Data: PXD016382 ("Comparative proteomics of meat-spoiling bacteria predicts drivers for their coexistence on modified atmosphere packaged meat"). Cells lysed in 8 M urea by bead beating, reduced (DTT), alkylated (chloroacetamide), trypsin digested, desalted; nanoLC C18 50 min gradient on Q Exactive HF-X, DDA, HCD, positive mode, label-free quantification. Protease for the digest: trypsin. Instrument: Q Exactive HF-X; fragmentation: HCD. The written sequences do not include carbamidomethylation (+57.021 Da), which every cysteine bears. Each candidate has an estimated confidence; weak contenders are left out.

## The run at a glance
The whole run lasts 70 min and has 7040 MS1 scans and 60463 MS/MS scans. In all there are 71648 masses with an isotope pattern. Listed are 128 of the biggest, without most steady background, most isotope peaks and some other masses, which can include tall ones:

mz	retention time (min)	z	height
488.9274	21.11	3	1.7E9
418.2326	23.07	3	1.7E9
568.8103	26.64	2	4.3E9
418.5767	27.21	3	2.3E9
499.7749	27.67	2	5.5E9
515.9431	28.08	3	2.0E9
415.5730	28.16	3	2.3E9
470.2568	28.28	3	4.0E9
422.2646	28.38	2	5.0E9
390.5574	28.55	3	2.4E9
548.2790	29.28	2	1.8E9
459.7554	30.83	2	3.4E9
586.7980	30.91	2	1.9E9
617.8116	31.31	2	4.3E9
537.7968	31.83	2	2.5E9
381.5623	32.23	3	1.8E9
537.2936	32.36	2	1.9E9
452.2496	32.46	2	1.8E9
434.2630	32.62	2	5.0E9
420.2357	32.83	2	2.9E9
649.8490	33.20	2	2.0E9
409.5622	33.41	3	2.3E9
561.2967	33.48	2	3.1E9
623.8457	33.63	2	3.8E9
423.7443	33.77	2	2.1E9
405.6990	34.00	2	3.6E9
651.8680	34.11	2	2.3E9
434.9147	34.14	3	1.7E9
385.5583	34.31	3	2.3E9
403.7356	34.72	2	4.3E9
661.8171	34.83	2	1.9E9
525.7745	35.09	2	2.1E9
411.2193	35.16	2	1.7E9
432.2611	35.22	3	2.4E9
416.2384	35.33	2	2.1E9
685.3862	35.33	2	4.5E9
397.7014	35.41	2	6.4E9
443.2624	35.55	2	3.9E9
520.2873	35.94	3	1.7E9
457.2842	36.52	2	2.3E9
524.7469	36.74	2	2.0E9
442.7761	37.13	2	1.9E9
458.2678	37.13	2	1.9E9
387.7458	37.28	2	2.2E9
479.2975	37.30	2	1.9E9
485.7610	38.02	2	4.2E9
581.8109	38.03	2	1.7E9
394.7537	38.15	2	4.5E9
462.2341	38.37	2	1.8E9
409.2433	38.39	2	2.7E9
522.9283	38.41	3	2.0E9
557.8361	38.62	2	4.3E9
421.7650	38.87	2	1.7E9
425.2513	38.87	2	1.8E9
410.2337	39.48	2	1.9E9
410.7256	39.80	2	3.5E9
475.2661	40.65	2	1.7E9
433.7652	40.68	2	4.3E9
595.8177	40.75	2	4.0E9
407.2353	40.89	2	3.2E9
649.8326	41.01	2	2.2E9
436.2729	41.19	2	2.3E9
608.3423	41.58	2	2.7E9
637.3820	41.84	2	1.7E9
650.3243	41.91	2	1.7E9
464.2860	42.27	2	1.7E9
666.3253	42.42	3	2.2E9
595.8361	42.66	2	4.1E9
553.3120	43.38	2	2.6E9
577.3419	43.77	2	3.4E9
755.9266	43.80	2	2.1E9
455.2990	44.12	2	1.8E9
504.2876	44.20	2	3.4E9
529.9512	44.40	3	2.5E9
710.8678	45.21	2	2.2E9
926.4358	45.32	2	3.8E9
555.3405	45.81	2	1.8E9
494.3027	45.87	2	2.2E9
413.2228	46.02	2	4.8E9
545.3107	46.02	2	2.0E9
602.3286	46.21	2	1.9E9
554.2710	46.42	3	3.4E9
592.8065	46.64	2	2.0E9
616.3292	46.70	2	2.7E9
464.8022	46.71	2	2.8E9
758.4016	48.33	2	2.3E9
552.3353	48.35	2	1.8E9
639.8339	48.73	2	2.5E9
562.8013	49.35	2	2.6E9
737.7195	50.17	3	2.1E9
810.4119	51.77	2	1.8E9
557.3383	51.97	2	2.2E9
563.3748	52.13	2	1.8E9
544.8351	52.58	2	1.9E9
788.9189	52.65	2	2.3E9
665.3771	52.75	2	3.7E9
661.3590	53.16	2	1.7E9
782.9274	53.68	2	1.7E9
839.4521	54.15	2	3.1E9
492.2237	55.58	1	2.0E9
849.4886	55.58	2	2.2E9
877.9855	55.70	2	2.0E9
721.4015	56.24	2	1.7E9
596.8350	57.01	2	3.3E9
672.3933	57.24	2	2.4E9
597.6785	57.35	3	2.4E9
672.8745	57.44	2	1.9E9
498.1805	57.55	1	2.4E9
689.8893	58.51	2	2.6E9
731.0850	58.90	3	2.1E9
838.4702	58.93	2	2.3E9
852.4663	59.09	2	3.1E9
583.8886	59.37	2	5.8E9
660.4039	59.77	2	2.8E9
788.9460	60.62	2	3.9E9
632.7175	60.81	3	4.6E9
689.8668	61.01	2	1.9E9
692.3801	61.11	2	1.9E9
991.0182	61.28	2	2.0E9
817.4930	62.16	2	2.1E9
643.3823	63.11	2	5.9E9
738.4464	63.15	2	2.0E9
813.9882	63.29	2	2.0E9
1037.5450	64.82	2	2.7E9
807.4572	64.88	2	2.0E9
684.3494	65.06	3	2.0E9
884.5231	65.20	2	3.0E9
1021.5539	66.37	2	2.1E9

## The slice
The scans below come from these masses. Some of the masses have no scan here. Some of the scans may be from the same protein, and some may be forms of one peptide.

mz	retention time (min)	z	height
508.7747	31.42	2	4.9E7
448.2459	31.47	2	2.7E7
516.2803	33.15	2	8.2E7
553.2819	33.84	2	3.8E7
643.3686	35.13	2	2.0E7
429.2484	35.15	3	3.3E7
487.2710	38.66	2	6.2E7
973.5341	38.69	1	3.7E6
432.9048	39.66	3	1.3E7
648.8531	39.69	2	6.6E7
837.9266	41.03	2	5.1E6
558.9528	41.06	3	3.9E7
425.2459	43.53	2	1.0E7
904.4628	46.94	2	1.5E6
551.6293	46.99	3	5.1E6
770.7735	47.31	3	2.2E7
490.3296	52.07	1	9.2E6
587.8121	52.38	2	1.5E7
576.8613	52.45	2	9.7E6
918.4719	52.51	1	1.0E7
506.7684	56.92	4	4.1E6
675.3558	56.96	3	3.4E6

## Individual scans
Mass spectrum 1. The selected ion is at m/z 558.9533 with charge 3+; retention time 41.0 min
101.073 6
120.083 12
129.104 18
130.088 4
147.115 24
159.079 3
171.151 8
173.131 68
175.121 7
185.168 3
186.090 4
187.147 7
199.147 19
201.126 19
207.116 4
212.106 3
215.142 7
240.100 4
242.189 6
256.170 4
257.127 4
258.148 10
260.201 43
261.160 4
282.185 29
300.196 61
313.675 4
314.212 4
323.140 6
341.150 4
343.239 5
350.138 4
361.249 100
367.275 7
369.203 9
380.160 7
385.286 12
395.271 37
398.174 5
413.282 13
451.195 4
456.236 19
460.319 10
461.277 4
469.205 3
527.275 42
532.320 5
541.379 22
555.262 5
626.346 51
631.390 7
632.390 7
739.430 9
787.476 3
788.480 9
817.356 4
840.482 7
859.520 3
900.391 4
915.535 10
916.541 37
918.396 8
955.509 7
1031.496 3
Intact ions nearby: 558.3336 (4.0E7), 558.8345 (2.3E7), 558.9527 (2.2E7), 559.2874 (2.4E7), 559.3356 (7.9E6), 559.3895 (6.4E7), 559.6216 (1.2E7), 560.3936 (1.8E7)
Matches:
1. QGATGASFDTIVASGHR	0.99
Peak labels: 175.121 -> y1 | 369.203 -> y3 | 456.236 -> y4 | 527.275 -> y5 | 626.346 -> y6 | 313.675 -> y6²⁺ | 739.430 -> y7 | 840.482 -> y8 | 955.509 -> y9 | 186.090 -> b2 | 257.127 -> b3 | 240.100 -> b3-NH3 | 341.150 -> b4-NH3 | 398.174 -> b5-NH3 | 555.262 -> b7-H2O | 817.356 -> b9-H2O | 1031.496 -> b11-H2O | 101.073 -> a1 | 258.148 -> internal VAS | 314.212 -> internal TIV | 350.138 -> internal SFD | 120.083 -> imm. F

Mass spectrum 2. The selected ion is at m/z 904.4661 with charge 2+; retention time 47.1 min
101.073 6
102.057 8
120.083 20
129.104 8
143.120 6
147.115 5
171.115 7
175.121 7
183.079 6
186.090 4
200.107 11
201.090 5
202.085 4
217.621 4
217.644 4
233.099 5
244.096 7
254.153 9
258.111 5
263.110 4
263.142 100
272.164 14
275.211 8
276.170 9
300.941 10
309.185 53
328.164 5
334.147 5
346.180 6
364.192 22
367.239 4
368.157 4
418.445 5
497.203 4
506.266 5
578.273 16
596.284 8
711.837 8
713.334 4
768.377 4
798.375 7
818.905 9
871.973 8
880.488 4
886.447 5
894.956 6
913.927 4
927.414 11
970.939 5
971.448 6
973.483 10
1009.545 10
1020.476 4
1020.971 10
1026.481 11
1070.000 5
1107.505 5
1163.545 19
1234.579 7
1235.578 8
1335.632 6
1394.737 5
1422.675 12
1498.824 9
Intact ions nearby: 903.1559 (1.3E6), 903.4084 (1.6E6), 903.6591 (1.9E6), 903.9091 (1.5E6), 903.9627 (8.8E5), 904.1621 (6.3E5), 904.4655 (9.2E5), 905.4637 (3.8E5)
Matches: unidentified

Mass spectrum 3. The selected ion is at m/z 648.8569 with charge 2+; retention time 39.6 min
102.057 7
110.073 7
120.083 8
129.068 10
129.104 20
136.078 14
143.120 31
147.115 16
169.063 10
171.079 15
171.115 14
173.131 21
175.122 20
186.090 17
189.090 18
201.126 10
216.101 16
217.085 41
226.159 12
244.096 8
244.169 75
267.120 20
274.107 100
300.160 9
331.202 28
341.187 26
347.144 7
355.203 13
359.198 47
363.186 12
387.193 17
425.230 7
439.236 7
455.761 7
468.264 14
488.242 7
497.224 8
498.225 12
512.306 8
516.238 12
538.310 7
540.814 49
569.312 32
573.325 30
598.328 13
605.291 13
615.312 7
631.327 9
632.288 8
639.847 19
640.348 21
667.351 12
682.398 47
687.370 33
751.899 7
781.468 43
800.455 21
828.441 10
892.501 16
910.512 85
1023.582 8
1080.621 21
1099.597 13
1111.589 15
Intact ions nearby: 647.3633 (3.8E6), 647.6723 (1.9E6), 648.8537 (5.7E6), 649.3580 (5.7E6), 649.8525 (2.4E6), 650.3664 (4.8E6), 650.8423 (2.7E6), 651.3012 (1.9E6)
Matches:
1. TDGIEVLTHSPK	0.90
Peak labels: 147.115 -> y1 | 244.169 -> y2 | 331.202 -> y3 | 468.264 -> y4 | 569.312 -> y5 | 682.398 -> y6 | 781.468 -> y7 | 910.512 -> y8 | 455.761 -> y8²⁺ | 512.306 -> y9²⁺ | 1080.621 -> y10 | 540.814 -> y10²⁺ | 598.328 -> y11²⁺ | 217.085 -> b2 | 274.107 -> b3 | 387.193 -> b4 | 516.238 -> b5 | 615.312 -> b6 | 129.104 -> y1-H2O | 226.159 -> y2-H2O | 892.501 -> y8-H2O | 498.225 -> b5-H2O | 189.090 -> a2 | 359.198 -> a4 | 488.242 -> a5 | 639.847 -> prec-H2O²⁺ | 143.120 -> internal GI-CO | 171.115 -> internal GI | 300.160 -> internal GIE | 439.236 -> internal LTHS | 102.057 -> imm. E | 110.073 -> imm. H | 640.348 -> prec-H2O²⁺ iso1

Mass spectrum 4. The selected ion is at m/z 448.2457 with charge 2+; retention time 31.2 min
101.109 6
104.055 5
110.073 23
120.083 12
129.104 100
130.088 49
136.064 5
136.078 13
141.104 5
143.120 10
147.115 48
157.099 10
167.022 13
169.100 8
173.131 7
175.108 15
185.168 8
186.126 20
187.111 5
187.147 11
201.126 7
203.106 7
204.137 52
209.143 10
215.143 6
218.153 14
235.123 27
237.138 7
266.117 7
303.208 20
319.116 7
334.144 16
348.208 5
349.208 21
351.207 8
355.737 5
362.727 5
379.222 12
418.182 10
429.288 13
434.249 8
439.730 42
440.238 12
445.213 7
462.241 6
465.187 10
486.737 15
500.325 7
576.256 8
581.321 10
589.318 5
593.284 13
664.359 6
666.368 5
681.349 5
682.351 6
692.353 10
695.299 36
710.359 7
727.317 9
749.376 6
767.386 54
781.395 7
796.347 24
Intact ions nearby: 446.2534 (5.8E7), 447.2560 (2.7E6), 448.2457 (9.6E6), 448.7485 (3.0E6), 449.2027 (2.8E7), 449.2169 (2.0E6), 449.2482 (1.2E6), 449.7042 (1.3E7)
Matches:
1. KGEFMVGK	0.99
Peak labels: 147.115 -> y1 | 204.137 -> y2 | 303.208 -> y3 | 434.249 -> y4 | 581.321 -> y5 | 710.359 -> y6 | 767.386 -> y7 | 186.126 -> b2 | 462.241 -> b4 | 593.284 -> b5 | 692.353 -> b6 | 749.376 -> b7 | 129.104 -> y1-H2O | 130.088 -> y1-NH3 | 187.111 -> y2-NH3 | 169.100 -> b2-NH3 | 445.213 -> b4-NH3 | 576.256 -> b5-NH3 | 101.109 -> a1 | 664.359 -> a6 | 439.730 -> prec-NH3²⁺ | 157.099 -> internal VG | 334.144 -> internal GEF | 465.187 -> internal GEFM | 104.055 -> imm. M | 120.083 -> imm. F

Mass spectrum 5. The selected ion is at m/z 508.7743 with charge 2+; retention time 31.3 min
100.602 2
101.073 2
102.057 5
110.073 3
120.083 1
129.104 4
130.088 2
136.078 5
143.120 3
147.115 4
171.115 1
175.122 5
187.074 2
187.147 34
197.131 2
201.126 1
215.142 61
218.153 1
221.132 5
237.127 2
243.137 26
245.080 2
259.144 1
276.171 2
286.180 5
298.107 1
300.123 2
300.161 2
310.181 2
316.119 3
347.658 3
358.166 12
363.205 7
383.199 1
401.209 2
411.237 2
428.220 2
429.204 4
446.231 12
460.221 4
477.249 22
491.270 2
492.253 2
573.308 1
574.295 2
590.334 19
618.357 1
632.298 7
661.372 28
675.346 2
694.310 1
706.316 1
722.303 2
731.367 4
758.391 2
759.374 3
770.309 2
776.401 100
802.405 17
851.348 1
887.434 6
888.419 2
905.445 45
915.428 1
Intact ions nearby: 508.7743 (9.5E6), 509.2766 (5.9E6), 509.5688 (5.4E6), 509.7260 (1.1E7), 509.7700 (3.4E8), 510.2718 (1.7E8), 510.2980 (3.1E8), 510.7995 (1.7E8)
Matches:
1. TIAVGEPSDK	0.99
Peak labels: 147.115 -> y1 | 446.231 -> y4 | 632.298 -> y6 | 731.367 -> y7 | 802.405 -> y8 | 215.142 -> b2 | 286.180 -> b3 | 129.104 -> y1-H2O | 130.088 -> y1-NH3 | 428.220 -> y4-H2O | 429.204 -> y4-NH3 | 197.131 -> b2-H2O | 187.147 -> a2 | 300.123 -> internal PSD | 383.199 -> internal VGEP | 102.057 -> imm. E
Further peaks fit a co-eluting peptide: IEDALNSTR (2+), giving 175.122 -> y1 | 243.137 -> b2 | 276.171 -> y2 | 358.166 -> b3 | 363.205 -> y3 | 477.249 -> y4 | 590.334 -> y5 | 661.372 -> y6 | 776.401 -> y7 | 905.445 -> y8

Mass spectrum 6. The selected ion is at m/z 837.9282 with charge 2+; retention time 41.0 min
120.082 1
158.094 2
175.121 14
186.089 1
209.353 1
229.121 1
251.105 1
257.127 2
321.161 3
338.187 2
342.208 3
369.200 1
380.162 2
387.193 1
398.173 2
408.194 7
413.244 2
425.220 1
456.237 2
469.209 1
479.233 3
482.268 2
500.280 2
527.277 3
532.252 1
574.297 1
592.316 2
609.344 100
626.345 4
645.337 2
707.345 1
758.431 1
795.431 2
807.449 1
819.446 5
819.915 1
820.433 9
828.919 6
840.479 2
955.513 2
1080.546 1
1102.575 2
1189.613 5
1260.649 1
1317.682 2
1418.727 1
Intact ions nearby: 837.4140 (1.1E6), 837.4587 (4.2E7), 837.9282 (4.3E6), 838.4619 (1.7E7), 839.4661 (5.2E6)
Same neutral mass as scan 1, at another charge and at about the same time. Shared peaks include scan 1's b3, y1, y3, y4, y5, y6, y8 and y9.
Matches:
1. QGATGASFDTIVASGHR	0.99
Peak labels: 175.121 -> y1 | 369.200 -> y3 | 456.237 -> y4 | 527.277 -> y5 | 626.345 -> y6 | 840.479 -> y8 | 955.513 -> y9 | 1102.575 -> y10 | 1189.613 -> y11 | 1260.649 -> y12 | 1317.682 -> y13 | 1418.727 -> y14 | 186.089 -> b2 | 257.127 -> b3 | 398.173 -> b5-NH3 | 469.209 -> b6-NH3 | 158.094 -> a2 | 828.919 -> prec-H2O²⁺ | 120.082 -> imm. F

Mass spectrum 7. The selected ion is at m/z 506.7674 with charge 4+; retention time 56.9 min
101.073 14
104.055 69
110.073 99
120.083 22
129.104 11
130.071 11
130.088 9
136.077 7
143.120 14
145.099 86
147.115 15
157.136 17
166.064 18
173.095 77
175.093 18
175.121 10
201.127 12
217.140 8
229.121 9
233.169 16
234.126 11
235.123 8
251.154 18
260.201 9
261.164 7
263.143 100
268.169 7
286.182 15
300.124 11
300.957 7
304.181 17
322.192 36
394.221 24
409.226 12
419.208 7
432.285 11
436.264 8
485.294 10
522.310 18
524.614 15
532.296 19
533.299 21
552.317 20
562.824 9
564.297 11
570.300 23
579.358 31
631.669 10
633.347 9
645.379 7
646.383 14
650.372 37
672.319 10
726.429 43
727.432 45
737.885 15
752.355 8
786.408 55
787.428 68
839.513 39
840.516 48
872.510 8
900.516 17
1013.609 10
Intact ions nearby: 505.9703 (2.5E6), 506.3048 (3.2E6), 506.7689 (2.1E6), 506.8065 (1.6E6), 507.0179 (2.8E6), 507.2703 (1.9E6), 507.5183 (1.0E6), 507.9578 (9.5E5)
Matches:
1. MAIHPSDMQLIHQLFSR	0.99
Peak labels: 175.121 -> y1 | 409.226 -> y3 | 522.310 -> y4 | 650.372 -> y5 | 787.428 -> y6 | 394.221 -> y6²⁺ | 263.143 -> y6³⁺ | 900.516 -> y7 | 1013.609 -> y8 | 737.885 -> y12²⁺ | 786.408 -> y13²⁺ | 524.614 -> y13³⁺ | 570.300 -> y14³⁺ | 631.669 -> y16³⁺ | 752.355 -> b7 | 633.347 -> y5-NH3 | 562.824 -> y9-NH3²⁺ | 175.093 -> a2 | 233.169 -> internal LF-CO | 235.123 -> internal HP | 251.154 -> internal IH | 261.164 -> internal LF | 300.124 -> internal PSD | 322.192 -> internal AIH | 101.073 -> imm. Q | 104.055 -> imm. M | 110.073 -> imm. H | 120.083 -> imm. F

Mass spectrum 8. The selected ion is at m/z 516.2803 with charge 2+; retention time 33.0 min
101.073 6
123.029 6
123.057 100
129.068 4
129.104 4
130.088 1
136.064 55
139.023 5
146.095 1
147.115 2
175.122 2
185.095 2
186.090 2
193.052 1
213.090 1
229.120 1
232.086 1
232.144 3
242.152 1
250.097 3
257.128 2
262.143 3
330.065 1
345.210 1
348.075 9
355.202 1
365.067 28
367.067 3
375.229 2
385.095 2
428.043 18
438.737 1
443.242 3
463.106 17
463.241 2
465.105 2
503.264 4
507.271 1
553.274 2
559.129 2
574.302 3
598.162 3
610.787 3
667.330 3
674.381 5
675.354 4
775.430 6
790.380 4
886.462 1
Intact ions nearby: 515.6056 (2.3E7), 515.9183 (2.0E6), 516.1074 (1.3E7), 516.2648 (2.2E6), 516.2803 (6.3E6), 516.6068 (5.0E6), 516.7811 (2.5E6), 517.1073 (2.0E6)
Matches:
1. AGQTGIEIDK	0.90
Peak labels: 147.115 -> y1 | 262.143 -> y2 | 375.229 -> y3 | 674.381 -> y6 | 775.430 -> y7 | 129.068 -> b2 | 257.128 -> b3 | 129.104 -> y1-H2O | 130.088 -> y1-NH3 | 886.462 -> y8-NH3 | 443.242 -> y8-H2O²⁺ | 101.073 -> a2 | 507.271 -> prec-H2O²⁺
Further peaks fit a co-eluting peptide: GALDTAGVDGR (2+), giving 175.122 -> y1 | 232.144 -> y2 | 242.152 -> b3 | 503.264 -> y5 | 574.302 -> y6 | 675.354 -> y7 | 790.380 -> y8

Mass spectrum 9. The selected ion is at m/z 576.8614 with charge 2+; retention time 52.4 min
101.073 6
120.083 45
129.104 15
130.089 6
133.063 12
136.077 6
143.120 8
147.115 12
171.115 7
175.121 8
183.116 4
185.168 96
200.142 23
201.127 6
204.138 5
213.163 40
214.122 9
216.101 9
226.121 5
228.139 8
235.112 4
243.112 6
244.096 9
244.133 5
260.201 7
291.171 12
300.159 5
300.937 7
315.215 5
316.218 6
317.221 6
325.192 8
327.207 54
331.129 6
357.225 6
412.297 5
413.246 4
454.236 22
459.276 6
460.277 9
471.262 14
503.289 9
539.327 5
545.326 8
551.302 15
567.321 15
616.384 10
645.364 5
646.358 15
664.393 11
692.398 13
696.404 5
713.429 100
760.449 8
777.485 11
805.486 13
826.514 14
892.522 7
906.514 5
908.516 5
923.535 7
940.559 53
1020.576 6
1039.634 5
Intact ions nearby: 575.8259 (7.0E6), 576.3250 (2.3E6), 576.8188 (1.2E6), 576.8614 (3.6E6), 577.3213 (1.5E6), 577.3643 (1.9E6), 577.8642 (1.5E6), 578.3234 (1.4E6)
Matches:
1. LVNLPLNEIK	0.99
Peak labels: 147.115 -> y1 | 260.201 -> y2 | 503.289 -> y4 | 713.429 -> y6 | 826.514 -> y7 | 940.559 -> y8 | 1039.634 -> y9 | 213.163 -> b2 | 327.207 -> b3 | 129.104 -> y1-H2O | 130.089 -> y1-NH3 | 696.404 -> y6-NH3 | 923.535 -> y8-NH3 | 185.168 -> a2 | 200.142 -> internal NL-CO | 214.122 -> internal VN | 216.101 -> internal NE-CO | 228.139 -> internal NL | 244.096 -> internal NE | 325.192 -> internal NLP | 454.236 -> internal PLNE | 567.321 -> internal PLNEI

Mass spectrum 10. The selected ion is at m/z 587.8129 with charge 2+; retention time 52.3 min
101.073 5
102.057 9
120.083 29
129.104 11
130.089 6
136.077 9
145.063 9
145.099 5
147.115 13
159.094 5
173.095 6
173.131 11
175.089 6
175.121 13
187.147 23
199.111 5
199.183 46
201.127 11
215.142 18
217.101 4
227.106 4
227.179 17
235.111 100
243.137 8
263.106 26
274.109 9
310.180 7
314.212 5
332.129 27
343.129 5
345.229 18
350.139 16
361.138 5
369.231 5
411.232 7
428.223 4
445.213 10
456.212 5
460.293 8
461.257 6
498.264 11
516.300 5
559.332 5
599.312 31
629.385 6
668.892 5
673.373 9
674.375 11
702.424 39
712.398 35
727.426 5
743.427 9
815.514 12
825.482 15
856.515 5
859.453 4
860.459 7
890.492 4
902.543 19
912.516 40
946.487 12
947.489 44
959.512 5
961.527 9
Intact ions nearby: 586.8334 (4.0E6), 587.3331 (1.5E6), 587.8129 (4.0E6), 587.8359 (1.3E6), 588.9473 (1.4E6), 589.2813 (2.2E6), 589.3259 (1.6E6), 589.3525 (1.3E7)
Matches:
1. DFSLITSTYK	0.99
Peak labels: 147.115 -> y1 | 310.180 -> y2 | 411.232 -> y3 | 498.264 -> y4 | 599.312 -> y5 | 712.398 -> y6 | 825.482 -> y7 | 912.516 -> y8 | 263.106 -> b2 | 350.139 -> b3 | 129.104 -> y1-H2O | 130.089 -> y1-NH3 | 332.129 -> b3-H2O | 445.213 -> b4-H2O | 235.111 -> a2 | 173.131 -> internal SL-CO | 187.147 -> internal IT-CO | 199.183 -> internal LI-CO | 201.127 -> internal SL | 215.142 -> internal IT | 227.179 -> internal LI | 314.212 -> internal SLI | 120.083 -> imm. F | 136.077 -> imm. Y
Further peaks fit a co-eluting peptide: SGESLIETLAR (2+), giving 145.063 -> b2 | 175.121 -> y1 | 274.109 -> b3 | 361.138 -> b4 | 460.293 -> y4 | 702.424 -> y6 | 815.514 -> y7 | 902.543 -> y8

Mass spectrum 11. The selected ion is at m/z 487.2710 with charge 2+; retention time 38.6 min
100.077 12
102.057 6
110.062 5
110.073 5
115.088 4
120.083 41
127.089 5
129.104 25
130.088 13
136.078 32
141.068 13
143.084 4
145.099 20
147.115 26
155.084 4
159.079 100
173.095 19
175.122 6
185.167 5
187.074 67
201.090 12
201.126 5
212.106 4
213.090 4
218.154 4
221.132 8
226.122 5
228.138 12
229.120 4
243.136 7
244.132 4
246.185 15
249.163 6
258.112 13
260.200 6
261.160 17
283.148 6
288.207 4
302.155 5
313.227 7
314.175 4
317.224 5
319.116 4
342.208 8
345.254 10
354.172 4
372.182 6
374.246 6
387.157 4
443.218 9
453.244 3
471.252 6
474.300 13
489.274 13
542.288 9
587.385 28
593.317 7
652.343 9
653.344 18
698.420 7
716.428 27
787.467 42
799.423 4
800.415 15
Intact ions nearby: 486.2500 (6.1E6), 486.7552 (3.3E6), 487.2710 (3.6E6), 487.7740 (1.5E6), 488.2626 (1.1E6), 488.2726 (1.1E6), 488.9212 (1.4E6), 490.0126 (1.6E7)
Matches:
1. DAAEIEVVK	0.99
Peak labels: 147.115 -> y1 | 246.185 -> y2 | 345.254 -> y3 | 474.300 -> y4 | 587.385 -> y5 | 716.428 -> y6 | 787.467 -> y7 | 187.074 -> b2 | 258.112 -> b3 | 387.157 -> b4 | 129.104 -> y1-H2O | 130.088 -> y1-NH3 | 698.420 -> y6-H2O | 159.079 -> a2 | 115.088 -> internal AA-CO | 143.084 -> internal AA | 173.095 -> internal AE-CO | 201.090 -> internal AE | 201.126 -> internal EV-CO | 229.120 -> internal EV | 243.136 -> internal EI | 314.175 -> internal AEI | 342.208 -> internal IEV | 354.172 -> internal EIE-H2O | 372.182 -> internal EIE | 443.218 -> internal AEIE | 471.252 -> internal EIEV | 102.057 -> imm. E

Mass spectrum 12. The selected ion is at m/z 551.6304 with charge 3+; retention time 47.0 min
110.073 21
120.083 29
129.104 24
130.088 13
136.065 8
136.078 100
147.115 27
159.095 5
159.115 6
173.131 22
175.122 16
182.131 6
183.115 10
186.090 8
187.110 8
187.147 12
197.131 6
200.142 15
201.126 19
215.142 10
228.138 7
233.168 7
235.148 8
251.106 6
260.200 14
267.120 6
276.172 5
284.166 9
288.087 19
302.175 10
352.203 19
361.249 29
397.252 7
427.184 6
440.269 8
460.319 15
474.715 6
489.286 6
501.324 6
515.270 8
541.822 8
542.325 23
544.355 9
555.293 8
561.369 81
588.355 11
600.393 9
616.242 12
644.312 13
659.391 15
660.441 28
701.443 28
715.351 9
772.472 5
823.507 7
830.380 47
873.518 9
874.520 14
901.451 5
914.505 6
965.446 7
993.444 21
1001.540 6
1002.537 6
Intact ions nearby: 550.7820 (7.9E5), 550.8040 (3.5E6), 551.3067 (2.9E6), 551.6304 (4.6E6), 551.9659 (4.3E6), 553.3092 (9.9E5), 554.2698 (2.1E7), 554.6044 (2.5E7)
Matches:
1. TLHYEADYVTVTLK	0.99
Peak labels: 147.115 -> y1 | 260.200 -> y2 | 361.249 -> y3 | 460.319 -> y4 | 561.369 -> y5 | 660.441 -> y6 | 823.507 -> y7 | 215.142 -> b2 | 352.203 -> b3 | 515.270 -> b4 | 644.312 -> b5 | 715.351 -> b6 | 830.380 -> b7 | 993.444 -> b8 | 129.104 -> y1-H2O | 130.088 -> y1-NH3 | 197.131 -> b2-H2O | 187.147 -> a2 | 965.446 -> a8 | 173.131 -> internal VT-CO | 183.115 -> internal VT-H2O | 201.126 -> internal VT | 284.166 -> internal TVT-H2O | 302.175 -> internal TVT | 110.073 -> imm. H | 136.078 -> imm. Y

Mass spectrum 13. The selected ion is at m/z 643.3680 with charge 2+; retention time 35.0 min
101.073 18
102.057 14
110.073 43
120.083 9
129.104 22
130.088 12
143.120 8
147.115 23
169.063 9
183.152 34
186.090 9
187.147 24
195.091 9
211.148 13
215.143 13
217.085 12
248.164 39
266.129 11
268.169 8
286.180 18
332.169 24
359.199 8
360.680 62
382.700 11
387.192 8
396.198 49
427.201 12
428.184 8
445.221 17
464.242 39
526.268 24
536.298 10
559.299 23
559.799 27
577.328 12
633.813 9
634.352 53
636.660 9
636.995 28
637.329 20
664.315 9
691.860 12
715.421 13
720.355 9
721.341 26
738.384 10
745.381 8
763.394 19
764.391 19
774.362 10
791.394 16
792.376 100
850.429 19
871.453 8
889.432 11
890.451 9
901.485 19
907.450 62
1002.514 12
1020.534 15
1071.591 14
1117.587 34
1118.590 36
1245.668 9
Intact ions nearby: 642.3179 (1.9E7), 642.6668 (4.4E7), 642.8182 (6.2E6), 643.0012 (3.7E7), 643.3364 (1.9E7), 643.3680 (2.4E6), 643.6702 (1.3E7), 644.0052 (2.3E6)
Compared with scan 5, this peptide measures about 269.19 Da heavier. Shared peaks include that scan's b2 and b3. Shifted by that mass: scan 5's y4 to 715.421 (y6 here), y6 to 901.485 (y8 here), y8 to 1071.591 (y10 here).
Matches:
1. TIAVGEPSDKLR	0.90
Peak labels: 715.421 -> y6 | 901.485 -> y8 | 1071.591 -> y10 | 536.298 -> y10²⁺ | 215.143 -> b2 | 286.180 -> b3 | 268.169 -> b3-H2O | 187.147 -> a2 | 634.352 -> prec-H2O²⁺ | 102.057 -> imm. E
Further peaks fit a co-eluting peptide: QGTSAVHGAPLGSEGISETK (3+), giving 147.115 -> y1 | 186.090 -> b2 | 248.164 -> y2 | 464.242 -> y4 | 577.328 -> y5 | 763.394 -> y7 | 850.429 -> y8 | 907.450 -> y9 | 1020.534 -> y10 | 1117.587 -> y11

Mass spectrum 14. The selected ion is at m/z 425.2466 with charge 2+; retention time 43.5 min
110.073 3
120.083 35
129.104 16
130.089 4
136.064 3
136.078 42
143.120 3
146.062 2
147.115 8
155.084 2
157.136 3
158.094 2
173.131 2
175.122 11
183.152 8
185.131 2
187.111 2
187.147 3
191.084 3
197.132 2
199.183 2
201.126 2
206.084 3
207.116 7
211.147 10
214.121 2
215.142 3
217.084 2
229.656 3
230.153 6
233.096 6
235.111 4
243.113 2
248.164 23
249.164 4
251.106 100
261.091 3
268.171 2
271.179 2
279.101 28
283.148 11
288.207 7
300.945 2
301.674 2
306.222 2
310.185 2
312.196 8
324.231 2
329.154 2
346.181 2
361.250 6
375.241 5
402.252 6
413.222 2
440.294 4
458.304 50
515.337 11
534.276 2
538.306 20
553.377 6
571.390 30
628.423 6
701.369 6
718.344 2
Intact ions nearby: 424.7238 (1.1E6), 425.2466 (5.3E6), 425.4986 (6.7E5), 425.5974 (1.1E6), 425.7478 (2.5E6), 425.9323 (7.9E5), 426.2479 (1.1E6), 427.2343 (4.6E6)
Matches:
1. DYLPLTK	0.99
Peak labels: 147.115 -> y1 | 248.164 -> y2 | 361.250 -> y3 | 458.304 -> y4 | 229.656 -> y4²⁺ | 571.390 -> y5 | 279.101 -> b2 | 129.104 -> y1-H2O | 130.089 -> y1-NH3 | 230.153 -> y2-H2O | 440.294 -> y4-H2O | 553.377 -> y5-H2O | 261.091 -> b2-H2O | 251.106 -> a2 | 183.152 -> internal LP-CO | 187.147 -> internal LT-CO | 197.132 -> internal LT-H2O | 211.147 -> internal LP | 215.142 -> internal LT | 312.196 -> internal PLT | 324.231 -> internal LPL | 136.078 -> imm. Y

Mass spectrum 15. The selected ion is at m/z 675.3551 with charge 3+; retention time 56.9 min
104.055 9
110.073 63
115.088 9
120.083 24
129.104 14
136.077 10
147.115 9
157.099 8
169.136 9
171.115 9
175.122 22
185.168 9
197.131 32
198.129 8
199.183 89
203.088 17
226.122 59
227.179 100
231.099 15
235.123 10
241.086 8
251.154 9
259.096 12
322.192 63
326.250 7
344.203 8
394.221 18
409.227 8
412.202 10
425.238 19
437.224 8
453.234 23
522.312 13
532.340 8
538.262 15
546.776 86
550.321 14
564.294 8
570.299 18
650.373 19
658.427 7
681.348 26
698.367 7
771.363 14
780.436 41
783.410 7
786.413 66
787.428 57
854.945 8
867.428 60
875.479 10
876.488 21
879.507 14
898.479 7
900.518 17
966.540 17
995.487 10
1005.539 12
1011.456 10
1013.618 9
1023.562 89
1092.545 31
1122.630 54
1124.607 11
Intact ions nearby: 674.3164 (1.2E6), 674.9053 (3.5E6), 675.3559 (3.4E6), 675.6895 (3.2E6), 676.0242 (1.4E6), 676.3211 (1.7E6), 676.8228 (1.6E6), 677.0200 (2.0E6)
Same neutral mass as scan 7, in a different charge state and at about the same time. Shared peaks include scan 7's y3, y4, y5, y6, y6²⁺, y7, y13²⁺ and y14³⁺.
Matches:
1. MAIHPSDMQLIHQLFSR	0.99
Peak labels: 175.122 -> y1 | 409.227 -> y3 | 522.312 -> y4 | 650.373 -> y5 | 787.428 -> y6 | 394.221 -> y6²⁺ | 900.518 -> y7 | 786.413 -> y13²⁺ | 854.945 -> y14²⁺ | 570.299 -> y14³⁺ | 203.088 -> b2 | 453.234 -> b4 | 1011.456 -> b9 | 425.238 -> a4 | 322.192 -> internal AIH | 104.055 -> imm. M | 110.073 -> imm. H | 120.083 -> imm. F
Further peaks fit a co-eluting peptide: LLVGSVTEYVIR (2+), giving 227.179 -> b2 | 326.250 -> b3 | 780.436 -> y6 | 879.507 -> y7 | 966.540 -> y8 | 1023.562 -> y9 | 1122.630 -> y10

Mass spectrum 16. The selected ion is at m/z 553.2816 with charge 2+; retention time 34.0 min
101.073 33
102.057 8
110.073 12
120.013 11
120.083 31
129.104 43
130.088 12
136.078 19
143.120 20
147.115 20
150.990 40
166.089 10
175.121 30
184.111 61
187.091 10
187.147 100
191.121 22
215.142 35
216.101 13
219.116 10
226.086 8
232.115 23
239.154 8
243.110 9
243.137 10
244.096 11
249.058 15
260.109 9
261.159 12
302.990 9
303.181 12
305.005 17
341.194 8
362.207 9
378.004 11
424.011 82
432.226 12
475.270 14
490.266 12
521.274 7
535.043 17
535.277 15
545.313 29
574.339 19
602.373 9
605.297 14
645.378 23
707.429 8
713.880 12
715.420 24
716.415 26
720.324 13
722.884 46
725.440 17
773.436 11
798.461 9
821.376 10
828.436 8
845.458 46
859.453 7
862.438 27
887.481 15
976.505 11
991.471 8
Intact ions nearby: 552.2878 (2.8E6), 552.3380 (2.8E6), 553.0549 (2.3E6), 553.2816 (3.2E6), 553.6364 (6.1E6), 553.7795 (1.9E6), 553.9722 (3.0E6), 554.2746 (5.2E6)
Matches:
1. NEM(+15.99)GILEQR	0.90
Peak labels: 175.121 -> y1 | 303.181 -> y2 | 432.226 -> y3 | 545.313 -> y4 | 715.420 -> y6 | 244.096 -> b2 | 798.461 -> y7-CH4SO | 226.086 -> b2-H2O | 216.101 -> a2 | 521.274 -> prec-CH4SO²⁺ | 101.073 -> imm. Q | 102.057 -> imm. E

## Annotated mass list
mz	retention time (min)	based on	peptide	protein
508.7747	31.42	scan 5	TIAVGEPSDK	Aminopeptidase P family protein (A0A1D2KV11)
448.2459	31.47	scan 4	KGEFMVGK	UPF0637 protein CNY62_02315 (A0A1D2LTP5)
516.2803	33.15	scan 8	AGQTGIEIDK	Aminopeptidase P family protein (A0A1D2KV11)
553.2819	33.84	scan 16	NEM(+15.99)GILEQR	hrcA
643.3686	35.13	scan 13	TIAVGEPSDKLR	Aminopeptidase P family protein (A0A1D2KV11)
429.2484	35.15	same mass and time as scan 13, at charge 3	TIAVGEPSDKLR	Aminopeptidase P family protein (A0A1D2KV11)
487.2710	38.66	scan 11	DAAEIEVVK	Aminopeptidase P family protein (A0A1D2KV11)
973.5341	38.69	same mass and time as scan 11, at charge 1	DAAEIEVVK	Aminopeptidase P family protein (A0A1D2KV11)
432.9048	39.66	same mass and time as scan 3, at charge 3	TDGIEVLTHSPK	Aminopeptidase P family protein (A0A1D2KV11)
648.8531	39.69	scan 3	TDGIEVLTHSPK	Aminopeptidase P family protein (A0A1D2KV11)
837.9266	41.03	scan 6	QGATGASFDTIVASGHR	Aminopeptidase P family protein (A0A1D2KV11)
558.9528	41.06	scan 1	QGATGASFDTIVASGHR	Aminopeptidase P family protein (A0A1D2KV11)
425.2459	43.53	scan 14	DYLPLTK	UPF0637 protein CNY62_02315 (A0A1D2LTP5)
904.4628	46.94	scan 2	unlabelled	-
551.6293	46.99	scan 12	TLHYEADYVTVTLK	Aminopeptidase P family protein (A0A1D2KV11)
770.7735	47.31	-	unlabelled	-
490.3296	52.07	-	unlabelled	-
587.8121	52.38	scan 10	DFSLITSTYK	hrcA
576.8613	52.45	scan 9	LVNLPLNEIK	hrcA
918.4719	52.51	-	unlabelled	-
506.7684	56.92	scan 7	MAIHPSDMQLIHQLFSR	hrcA
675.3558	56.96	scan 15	MAIHPSDMQLIHQLFSR	hrcA

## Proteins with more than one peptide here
- Scans 1, 3, 5, 6, 8, 11, 12 and 13: 7 peptides of Aminopeptidase P family protein (CNY62_01680, A0A1D2KV11). These scans cover residues 90-103, 129-137, 174-190, 227-238, 257-266 and 337-348 of its 353 residues.
- Scans 4 and 14: 2 peptides of UPF0637 protein CNY62_02315 (CNY62_02315, A0A1D2LTP5). These scans cover residues 141-147 and 162-169 of its 205 residues.
- Scans 7, 9, 10, 15 and 16: 4 peptides of Heat-inducible transcription repressor HrcA (hrcA, A0A1D2JWR9). These scans cover residues 44-52, 82-98, 185-194 and 290-299 of its 348 residues.